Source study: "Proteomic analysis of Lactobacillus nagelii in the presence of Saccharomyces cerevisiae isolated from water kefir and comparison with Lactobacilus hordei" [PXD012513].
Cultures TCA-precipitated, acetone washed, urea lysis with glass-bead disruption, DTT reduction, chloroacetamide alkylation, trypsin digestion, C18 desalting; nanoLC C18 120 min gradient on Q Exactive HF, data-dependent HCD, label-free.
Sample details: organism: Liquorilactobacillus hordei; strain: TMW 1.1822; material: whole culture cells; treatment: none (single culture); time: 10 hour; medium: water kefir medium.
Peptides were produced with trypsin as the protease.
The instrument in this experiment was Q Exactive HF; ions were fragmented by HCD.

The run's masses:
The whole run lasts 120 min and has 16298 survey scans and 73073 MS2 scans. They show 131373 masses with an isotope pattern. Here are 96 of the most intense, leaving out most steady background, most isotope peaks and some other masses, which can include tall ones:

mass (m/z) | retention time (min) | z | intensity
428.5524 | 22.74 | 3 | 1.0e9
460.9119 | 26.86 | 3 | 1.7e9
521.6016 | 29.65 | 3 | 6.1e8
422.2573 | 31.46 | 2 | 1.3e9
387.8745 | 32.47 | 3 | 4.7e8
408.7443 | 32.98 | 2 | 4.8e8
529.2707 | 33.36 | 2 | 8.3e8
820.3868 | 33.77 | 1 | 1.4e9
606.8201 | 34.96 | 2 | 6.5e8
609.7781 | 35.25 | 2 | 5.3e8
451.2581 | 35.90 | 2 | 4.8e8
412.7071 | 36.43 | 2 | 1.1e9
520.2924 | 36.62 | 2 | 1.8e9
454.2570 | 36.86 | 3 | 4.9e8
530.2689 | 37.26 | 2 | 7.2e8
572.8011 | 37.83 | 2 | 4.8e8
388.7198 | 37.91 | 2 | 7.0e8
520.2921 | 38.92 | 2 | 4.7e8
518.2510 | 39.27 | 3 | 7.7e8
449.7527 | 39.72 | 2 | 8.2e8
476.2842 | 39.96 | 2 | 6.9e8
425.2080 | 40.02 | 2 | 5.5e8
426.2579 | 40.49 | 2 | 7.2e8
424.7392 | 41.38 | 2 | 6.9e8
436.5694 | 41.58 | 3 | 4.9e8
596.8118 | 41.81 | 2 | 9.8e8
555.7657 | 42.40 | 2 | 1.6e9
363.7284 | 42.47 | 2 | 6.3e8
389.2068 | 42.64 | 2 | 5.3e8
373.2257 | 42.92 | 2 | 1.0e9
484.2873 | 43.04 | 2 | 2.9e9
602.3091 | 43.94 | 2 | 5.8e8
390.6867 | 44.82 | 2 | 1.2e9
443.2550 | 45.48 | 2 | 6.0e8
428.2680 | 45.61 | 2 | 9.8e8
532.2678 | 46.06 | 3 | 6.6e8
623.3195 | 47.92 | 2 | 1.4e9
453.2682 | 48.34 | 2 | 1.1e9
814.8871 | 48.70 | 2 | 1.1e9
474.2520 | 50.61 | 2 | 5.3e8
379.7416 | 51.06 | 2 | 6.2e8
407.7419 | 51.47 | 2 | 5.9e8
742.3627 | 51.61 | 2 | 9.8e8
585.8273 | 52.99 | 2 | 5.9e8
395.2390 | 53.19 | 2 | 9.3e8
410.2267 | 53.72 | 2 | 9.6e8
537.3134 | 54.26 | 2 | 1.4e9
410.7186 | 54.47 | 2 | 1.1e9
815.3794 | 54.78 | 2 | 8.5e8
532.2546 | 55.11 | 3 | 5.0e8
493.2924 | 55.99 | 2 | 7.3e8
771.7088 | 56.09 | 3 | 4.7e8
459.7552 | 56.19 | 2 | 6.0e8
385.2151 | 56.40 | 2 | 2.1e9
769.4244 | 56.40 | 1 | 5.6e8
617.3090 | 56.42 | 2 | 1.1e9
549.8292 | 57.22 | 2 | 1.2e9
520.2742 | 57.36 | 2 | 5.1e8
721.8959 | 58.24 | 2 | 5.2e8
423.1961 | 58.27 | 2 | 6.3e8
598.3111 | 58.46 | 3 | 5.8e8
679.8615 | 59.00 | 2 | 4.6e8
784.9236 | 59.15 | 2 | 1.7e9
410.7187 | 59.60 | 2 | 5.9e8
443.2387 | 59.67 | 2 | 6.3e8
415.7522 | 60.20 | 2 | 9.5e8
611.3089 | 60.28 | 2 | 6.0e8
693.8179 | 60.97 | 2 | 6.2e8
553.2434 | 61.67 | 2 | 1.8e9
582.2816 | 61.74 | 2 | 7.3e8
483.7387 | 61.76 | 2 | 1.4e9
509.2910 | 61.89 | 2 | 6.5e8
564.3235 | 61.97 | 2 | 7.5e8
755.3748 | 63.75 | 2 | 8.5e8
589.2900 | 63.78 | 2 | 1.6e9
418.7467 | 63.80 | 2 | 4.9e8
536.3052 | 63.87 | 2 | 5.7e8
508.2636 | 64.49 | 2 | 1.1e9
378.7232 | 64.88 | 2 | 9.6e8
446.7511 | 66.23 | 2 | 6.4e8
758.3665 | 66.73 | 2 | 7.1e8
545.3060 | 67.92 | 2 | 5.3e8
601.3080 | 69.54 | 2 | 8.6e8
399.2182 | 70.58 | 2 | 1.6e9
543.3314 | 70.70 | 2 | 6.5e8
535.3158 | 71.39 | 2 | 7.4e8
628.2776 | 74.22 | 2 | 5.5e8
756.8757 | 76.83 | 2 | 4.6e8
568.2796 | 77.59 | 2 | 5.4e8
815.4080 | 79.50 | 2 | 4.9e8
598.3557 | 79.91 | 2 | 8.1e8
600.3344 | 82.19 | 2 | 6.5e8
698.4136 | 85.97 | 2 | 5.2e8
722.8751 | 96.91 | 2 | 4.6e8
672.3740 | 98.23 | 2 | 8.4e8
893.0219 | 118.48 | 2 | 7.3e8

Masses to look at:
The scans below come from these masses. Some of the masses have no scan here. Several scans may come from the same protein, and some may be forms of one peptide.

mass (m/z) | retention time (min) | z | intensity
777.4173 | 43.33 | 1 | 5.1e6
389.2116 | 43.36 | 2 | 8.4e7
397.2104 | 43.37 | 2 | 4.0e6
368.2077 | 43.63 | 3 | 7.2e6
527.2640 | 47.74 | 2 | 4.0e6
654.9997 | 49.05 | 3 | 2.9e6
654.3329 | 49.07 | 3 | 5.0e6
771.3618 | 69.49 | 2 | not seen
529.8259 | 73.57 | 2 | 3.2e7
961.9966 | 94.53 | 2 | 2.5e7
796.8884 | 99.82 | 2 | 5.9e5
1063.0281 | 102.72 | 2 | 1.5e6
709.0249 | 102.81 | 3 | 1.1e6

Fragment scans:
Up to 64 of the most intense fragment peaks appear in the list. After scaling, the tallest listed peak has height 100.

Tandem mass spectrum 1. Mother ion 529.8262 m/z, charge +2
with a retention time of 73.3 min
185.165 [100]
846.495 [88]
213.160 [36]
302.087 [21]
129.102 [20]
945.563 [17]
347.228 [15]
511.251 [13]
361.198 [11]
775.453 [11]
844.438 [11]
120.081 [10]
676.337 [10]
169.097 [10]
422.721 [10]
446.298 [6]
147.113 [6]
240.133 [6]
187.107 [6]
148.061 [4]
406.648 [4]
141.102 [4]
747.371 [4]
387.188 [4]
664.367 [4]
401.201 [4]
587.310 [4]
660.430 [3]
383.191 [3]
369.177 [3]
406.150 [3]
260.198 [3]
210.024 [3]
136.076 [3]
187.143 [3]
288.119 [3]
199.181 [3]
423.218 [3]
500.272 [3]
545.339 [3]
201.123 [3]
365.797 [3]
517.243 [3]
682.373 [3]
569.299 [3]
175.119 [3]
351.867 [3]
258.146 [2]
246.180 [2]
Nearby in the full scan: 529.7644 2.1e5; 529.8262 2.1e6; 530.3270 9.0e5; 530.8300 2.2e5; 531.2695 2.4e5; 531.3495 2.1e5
Candidate peptides:
- IVADTLVSIK	99%
Matched peaks: y1 147.113, y2 260.198, y3 347.228, y4 446.298, y6 660.430, y7 775.453, y8 846.495, y9 945.563, b2 213.160, b5 500.272, y1-H2O 129.102, a2 185.165, internal VS-H2O 169.097, internal VS 187.107, internal SI 201.123, internal ADT 288.119, internal VADT 387.188, internal ADTL 401.201

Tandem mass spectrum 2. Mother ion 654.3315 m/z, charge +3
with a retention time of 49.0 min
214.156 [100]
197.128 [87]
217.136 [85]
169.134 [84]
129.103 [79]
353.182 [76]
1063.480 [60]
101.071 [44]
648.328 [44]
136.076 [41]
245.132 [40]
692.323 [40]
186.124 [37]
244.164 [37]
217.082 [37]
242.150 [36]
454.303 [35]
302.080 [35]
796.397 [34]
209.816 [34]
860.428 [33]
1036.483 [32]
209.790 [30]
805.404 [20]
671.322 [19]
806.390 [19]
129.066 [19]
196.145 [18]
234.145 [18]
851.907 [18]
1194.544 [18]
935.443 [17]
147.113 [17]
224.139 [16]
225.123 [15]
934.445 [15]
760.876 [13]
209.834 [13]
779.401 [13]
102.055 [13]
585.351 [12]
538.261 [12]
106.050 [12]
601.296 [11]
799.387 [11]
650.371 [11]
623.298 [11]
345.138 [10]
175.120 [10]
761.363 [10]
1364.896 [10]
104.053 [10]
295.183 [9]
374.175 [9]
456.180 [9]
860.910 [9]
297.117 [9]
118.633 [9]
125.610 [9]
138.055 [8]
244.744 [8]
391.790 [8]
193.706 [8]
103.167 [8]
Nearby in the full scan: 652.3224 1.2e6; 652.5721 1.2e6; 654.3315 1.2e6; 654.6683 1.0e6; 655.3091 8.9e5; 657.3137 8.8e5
Candidate peptides:
- QIQANLEKTEDSKLQES	90%
Matched peaks: y1 106.050, y7 806.390, y8 935.443, y9 1036.483, y13²⁺ 760.876, y14²⁺ 796.397, y15²⁺ 860.428, b2 242.150, y2-H2O 217.082, y3-H2O 345.138, y15-NH3²⁺ 851.907, b2-H2O 224.139, b2-NH3 225.123, b3-NH3 353.182, b5-NH3 538.261, b6-H2O 650.371, b7-H2O 779.401, a1 101.071, a2 214.156, precursor-H2O³⁺ 648.328, immonium E 102.055
Probable second peptide in the scan: LMEELSNTENK, charge 2, m/z 654.31; its peaks: y1 147.113, b2 245.132, b3 374.175, y6 692.323, y7 805.404, y8 934.445

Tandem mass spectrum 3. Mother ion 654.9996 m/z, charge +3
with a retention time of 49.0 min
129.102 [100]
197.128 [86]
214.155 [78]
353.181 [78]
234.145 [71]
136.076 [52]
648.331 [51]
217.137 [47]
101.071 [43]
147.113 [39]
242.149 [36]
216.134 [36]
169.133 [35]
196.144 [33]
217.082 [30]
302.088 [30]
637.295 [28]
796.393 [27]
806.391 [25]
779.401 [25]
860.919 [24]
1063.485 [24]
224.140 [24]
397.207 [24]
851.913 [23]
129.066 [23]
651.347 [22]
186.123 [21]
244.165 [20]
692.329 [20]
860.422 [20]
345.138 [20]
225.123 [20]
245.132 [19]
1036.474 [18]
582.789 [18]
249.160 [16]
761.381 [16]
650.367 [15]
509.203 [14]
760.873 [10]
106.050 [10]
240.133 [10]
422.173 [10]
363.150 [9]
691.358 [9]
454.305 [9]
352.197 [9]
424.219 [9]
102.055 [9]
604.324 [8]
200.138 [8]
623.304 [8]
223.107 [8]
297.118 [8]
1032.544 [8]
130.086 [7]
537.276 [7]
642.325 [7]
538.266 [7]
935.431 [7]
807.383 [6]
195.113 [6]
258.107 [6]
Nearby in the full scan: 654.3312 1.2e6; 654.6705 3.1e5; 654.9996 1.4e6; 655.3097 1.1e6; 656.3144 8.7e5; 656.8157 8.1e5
Candidate peptides:
- QIQANLEKTEDSKLQES selected as M+2	99%
Matched peaks: y1 106.050, y3 363.150, y5 604.324, y6 691.358, y7 806.391, y8 935.431, y9 1036.474, y10²⁺ 582.789, y13²⁺ 760.873, y14²⁺ 796.393, y15²⁺ 860.422, b2 242.149, y2-H2O 217.082, y3-H2O 345.138, y15-NH3²⁺ 851.913, b2-H2O 224.140, b2-NH3 225.123, b3-H2O 352.197, b3-NH3 353.181, b4-NH3 424.219, b5-H2O 537.276, b5-NH3 538.266, b6-H2O 650.367, b6-NH3 651.347, b7-H2O 779.401, a1 101.071, a2 214.155, precursor-H2O³⁺ 648.331, internal SK 216.134, internal QE 258.107, immonium E 102.055, y15²⁺ isotope 860.919

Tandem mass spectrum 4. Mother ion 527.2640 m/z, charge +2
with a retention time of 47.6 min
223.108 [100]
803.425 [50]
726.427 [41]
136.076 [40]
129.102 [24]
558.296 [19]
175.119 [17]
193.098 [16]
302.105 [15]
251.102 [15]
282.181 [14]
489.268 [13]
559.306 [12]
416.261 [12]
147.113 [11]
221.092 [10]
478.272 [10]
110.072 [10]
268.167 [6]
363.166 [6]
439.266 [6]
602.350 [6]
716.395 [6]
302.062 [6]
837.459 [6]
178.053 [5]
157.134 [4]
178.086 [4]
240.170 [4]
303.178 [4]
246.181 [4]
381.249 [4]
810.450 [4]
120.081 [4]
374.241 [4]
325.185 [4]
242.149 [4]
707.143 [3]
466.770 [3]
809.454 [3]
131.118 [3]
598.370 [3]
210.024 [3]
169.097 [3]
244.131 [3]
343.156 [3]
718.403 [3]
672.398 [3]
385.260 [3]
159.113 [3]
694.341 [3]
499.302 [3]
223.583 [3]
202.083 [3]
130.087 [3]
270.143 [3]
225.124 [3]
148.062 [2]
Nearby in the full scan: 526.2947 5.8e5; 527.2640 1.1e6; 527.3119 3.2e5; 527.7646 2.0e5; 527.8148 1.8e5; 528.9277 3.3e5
Candidate peptides:
- SYSNIDNLK	99%
Matched peaks: y1 147.113, y3 374.241, y4 489.268, y5 602.350, y6 716.395, y7 803.425, b2 251.102, y1-H2O 129.102, y1-NH3 130.087, a2 223.108, internal SN 202.083, immonium Y 136.076

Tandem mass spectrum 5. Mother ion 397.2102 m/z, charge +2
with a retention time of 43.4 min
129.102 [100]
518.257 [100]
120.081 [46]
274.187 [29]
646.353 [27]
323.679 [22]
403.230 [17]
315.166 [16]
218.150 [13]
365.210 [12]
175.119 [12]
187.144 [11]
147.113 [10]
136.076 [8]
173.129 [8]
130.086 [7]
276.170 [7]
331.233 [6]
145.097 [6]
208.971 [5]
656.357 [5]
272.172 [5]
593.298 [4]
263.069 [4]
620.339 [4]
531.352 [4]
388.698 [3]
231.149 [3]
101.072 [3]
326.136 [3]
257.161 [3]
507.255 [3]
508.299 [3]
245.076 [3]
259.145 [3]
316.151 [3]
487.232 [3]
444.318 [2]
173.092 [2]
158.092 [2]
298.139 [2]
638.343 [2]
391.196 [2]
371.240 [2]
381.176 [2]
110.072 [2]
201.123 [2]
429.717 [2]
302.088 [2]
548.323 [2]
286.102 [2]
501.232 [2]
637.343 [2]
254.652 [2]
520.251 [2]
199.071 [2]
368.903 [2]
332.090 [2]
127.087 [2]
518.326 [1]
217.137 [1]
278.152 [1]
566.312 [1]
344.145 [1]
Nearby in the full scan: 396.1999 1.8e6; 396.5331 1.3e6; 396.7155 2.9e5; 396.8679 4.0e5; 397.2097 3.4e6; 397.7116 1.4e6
Candidate peptides:
- M(ox)DSIIAK	90%
Matched peaks: y1 147.113, y2 218.150, y3 331.233, y4 444.318, y5 531.352, b2 263.069, y1-H2O 129.102, y1-NH3 130.086, y2-NH3 201.123, b2-CH4SO 199.071, b3-CH4SO 286.102, b3-H2O 332.090, precursor-CH4SO²⁺ 365.210, precursor-NH3²⁺ 388.698

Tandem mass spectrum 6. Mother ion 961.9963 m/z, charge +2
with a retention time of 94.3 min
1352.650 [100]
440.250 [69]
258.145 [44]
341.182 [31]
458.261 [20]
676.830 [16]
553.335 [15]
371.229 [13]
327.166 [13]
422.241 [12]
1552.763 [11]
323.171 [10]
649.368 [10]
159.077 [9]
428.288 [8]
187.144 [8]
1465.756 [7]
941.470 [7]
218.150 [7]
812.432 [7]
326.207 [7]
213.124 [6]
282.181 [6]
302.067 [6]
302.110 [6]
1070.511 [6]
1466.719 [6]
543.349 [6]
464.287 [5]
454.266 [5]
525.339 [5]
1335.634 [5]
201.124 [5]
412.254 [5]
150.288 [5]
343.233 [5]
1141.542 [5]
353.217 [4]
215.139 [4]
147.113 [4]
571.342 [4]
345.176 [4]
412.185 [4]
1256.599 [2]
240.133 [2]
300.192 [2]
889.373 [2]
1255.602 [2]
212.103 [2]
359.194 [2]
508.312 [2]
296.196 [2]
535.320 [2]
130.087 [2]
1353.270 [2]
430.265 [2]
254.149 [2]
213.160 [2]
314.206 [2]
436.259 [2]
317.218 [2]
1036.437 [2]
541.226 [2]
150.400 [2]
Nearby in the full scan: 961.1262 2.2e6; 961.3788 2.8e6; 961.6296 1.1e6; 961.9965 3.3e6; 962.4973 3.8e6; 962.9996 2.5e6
Candidate peptides:
- SAVLSLPNAEEYGQFVAK	99%
Matched peaks: y1 147.113, y2 218.150, y3 317.218, y4 464.287, y6 649.368, y7 812.432, y8 941.470, y9 1070.511, y10 1141.542, y11 1255.602, y12 1352.650, y12²⁺ 676.830, y14 1552.763, b2 159.077, b3 258.145, b4 371.229, b5 458.261, b6 571.342, y1-NH3 130.087, y2-NH3 201.124, y3-NH3 300.192, y12-NH3 1335.634, b3-H2O 240.133, b4-H2O 353.217, b5-H2O 440.250, b6-H2O 553.335, a4 343.233, a5 430.265, a6 543.349, internal PN 212.103, internal VL 213.160, internal LSL-H2O 296.196, internal LSL 314.206, internal PNAE 412.185, internal PNAEE 541.226, y11 isotope 1256.599

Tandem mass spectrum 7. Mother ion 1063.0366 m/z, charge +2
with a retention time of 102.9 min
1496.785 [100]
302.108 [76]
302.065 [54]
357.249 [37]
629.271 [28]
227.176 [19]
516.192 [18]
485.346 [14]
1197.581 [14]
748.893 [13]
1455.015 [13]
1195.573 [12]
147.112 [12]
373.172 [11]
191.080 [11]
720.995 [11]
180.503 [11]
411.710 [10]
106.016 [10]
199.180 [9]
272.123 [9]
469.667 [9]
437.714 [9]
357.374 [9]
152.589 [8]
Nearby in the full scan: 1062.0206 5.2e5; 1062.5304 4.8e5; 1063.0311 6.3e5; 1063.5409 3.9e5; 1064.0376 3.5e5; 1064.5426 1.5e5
Candidate peptides:
- DEGVDLPEVENWAWKPIK	90%
Matched peaks: y1 147.112, y3 357.249, y4 485.346, y12 1496.785, y12²⁺ 748.893, b5 516.192, b6 629.271, internal GVD 272.123

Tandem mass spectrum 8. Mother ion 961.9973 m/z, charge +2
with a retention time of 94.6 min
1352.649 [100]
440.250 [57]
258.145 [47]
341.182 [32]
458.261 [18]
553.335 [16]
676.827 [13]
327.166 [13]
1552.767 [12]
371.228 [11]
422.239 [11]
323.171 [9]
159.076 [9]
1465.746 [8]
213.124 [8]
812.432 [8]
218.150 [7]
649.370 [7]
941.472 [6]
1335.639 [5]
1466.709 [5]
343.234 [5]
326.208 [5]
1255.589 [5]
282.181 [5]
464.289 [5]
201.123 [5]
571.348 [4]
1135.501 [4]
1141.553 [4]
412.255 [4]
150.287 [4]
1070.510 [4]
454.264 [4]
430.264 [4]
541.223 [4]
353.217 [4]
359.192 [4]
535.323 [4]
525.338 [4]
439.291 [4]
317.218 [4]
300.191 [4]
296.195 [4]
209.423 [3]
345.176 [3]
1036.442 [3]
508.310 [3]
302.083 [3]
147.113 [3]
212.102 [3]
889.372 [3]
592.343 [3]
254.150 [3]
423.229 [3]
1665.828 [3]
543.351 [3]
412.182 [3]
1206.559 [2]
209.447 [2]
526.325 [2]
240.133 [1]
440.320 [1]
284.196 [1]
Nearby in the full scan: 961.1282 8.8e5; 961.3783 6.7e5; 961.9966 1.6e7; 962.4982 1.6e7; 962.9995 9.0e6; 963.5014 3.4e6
Same precursor as scan 6 and at about the same time. Shared peaks include scan 6's y7, y8, y9, y10, y11, y12, y12²⁺ and y14.
Candidate peptides:
- SAVLSLPNAEEYGQFVAK	99%
Matched peaks: y1 147.113, y2 218.150, y3 317.218, y4 464.289, y5 592.343, y6 649.370, y7 812.432, y8 941.472, y9 1070.510, y10 1141.553, y11 1255.589, y12 1352.649, y12²⁺ 676.827, y13 1465.746, y14 1552.767, y15 1665.828, b2 159.076, b3 258.145, b4 371.228, b5 458.261, b6 571.348, y2-NH3 201.123, y3-NH3 300.191, b3-H2O 240.133, b4-H2O 353.217, b5-H2O 440.250, b6-H2O 553.335, a4 343.234, a5 430.264, a6 543.351, internal PN 212.102, internal AVL 284.196, internal PNAE 412.182, internal PNAEE 541.223

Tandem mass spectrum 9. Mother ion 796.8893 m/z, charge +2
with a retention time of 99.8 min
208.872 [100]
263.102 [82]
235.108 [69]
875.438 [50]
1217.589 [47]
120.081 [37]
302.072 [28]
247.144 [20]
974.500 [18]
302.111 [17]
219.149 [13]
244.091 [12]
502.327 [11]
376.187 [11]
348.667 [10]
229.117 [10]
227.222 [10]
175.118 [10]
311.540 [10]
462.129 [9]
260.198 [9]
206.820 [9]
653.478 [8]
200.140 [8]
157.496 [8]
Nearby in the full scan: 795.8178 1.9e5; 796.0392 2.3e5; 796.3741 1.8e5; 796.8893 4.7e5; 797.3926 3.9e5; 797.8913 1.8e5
Candidate peptides:
- DFIDQVEEDEIIK	99%
Matched peaks: y2 260.198, y4 502.327, y7 875.438, y8 974.500, y10 1217.589, b2 263.102, b3 376.187, a2 235.108, internal ID 229.117, internal DQ 244.091, immonium F 120.081

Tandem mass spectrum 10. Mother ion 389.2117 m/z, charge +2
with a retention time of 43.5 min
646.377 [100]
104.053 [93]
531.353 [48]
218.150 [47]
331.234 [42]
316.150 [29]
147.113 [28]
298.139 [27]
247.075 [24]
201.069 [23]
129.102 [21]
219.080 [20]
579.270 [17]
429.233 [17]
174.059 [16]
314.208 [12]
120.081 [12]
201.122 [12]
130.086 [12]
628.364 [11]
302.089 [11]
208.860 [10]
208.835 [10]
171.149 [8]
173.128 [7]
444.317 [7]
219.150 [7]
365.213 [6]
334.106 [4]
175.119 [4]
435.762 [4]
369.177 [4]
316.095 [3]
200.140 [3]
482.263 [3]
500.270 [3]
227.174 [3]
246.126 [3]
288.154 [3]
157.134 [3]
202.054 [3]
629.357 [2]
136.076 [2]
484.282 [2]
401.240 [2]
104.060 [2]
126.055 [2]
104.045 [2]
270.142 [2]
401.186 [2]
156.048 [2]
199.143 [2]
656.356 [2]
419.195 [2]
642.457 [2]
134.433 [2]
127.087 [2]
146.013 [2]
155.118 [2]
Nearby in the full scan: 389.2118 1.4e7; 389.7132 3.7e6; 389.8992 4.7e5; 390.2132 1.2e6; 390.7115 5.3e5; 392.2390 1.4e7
Against scan 5, the neutral mass is about 16.00 Da lighter. Shared peaks include scan 5's y1, y2, y3, y4 and y5. Shifted by that mass: scan 5's b2 to 247.075.
Candidate peptides:
- MDSIIAK	99%
Matched peaks: y1 147.113, y2 218.150, y3 331.234, y4 444.317, y5 531.353, y6 646.377, b2 247.075, b3 334.106, y1-H2O 129.102, y1-NH3 130.086, y2-H2O 200.140, y2-NH3 201.122, y3-NH3 314.208, y6-H2O 628.364, y6-NH3 629.357, b3-H2O 316.095, a2 219.080, internal II 227.174, internal DSI-H2O 298.139, internal DSI 316.150, internal DSII 429.233, immonium M 104.053

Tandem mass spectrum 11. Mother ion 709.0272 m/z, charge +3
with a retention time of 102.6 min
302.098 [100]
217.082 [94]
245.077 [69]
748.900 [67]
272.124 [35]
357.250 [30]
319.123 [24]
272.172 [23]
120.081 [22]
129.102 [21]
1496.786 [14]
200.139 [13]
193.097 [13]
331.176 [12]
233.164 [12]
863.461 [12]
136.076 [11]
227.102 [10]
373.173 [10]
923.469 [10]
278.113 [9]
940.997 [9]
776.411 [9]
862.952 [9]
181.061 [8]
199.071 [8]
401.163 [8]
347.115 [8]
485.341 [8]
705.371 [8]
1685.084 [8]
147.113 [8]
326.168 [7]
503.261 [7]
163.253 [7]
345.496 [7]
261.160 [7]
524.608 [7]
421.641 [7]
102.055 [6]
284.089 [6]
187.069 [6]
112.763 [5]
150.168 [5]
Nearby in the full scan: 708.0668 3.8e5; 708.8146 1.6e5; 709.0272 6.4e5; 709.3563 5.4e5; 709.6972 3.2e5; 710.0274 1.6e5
Same neutral mass as scan 7, in a different charge state and at about the same time. The peaks in common include that scan's y1, y3, y4, y12 and y12²⁺.
Candidate peptides:
- DEGVDLPEVENWAWKPIK	90%
Matched peaks: y1 147.113, y3 357.250, y4 485.341, y12 1496.786, y12²⁺ 748.900, y14²⁺ 862.952, y16²⁺ 940.997, b2 245.077, b3 302.098, b4 401.163, y1-H2O 129.102, b3-H2O 284.089, a2 217.082, a4 373.173, internal EG 187.069, internal PE 227.102, internal GVD 272.124, internal DLP 326.168, immonium E 102.055, y14²⁺ isotope 863.461

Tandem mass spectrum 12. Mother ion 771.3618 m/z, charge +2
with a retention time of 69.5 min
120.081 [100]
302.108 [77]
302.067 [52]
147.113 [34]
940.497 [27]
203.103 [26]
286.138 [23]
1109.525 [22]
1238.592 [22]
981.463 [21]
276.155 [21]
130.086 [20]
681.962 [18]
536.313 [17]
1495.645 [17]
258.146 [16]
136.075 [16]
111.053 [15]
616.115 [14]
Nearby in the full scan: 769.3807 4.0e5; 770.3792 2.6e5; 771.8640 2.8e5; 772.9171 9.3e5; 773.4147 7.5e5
Candidate peptides:
- TTTEQDAQMFIEK	99%
Matched peaks: y1 147.113, y2 276.155, y4 536.313, y8 981.463, y9 1109.525, y10 1238.592, b2 203.103, y1-NH3 130.086, y2-H2O 258.146, b3-H2O 286.138, immonium F 120.081

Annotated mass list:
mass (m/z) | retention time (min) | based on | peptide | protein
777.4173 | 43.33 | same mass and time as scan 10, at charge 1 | MDSIIAK | Probable phosphoketolase (A0A3Q8CC37)
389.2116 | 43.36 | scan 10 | MDSIIAK | Probable phosphoketolase (A0A3Q8CC37)
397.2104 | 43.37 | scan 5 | M(ox)DSIIAK | Probable phosphoketolase (A0A3Q8CC37)
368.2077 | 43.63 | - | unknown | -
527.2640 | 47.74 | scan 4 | SYSNIDNLK | Uncharacterized protein (A0A3Q8CXV0)
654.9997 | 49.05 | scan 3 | QIQANLEKTEDSKLQES selected as M+2 | Uncharacterized protein (A0A3Q8CXV0)
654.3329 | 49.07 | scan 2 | QIQANLEKTEDSKLQES | Uncharacterized protein (A0A3Q8CXV0)
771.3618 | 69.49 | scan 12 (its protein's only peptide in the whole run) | TTTEQDAQMFIEK | YigZ family protein (A0A3S6QXE8) (rests on one peptide)
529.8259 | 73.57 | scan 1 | IVADTLVSIK | Uncharacterized protein (A0A3Q8CXV0)
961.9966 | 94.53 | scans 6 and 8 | SAVLSLPNAEEYGQFVAK | Probable phosphoketolase (A0A3Q8CC37)
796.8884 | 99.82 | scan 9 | DFIDQVEEDEIIK | Uncharacterized protein (A0A3Q8CXV0)
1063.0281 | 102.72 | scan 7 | DEGVDLPEVENWAWKPIK | Probable phosphoketolase (A0A3Q8CC37)
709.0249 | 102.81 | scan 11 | DEGVDLPEVENWAWKPIK | Probable phosphoketolase (A0A3Q8CC37)

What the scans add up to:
- Scans 1, 2, 3, 4 and 9: 4 peptides of Uncharacterized protein (BSQ49_00905, A0A3Q8CXV0, Liquorilactobacillus hordei). These scans cover residues 7-19, 119-127 and 133-159 of its 159 residues.
- Scans 5, 6, 7, 8, 10 and 11: 3 peptides of Probable phosphoketolase (BSQ49_05445, A0A3Q8CC37, Liquorilactobacillus hordei). These scans cover residues 741-765 and 772-789 of its 789 residues.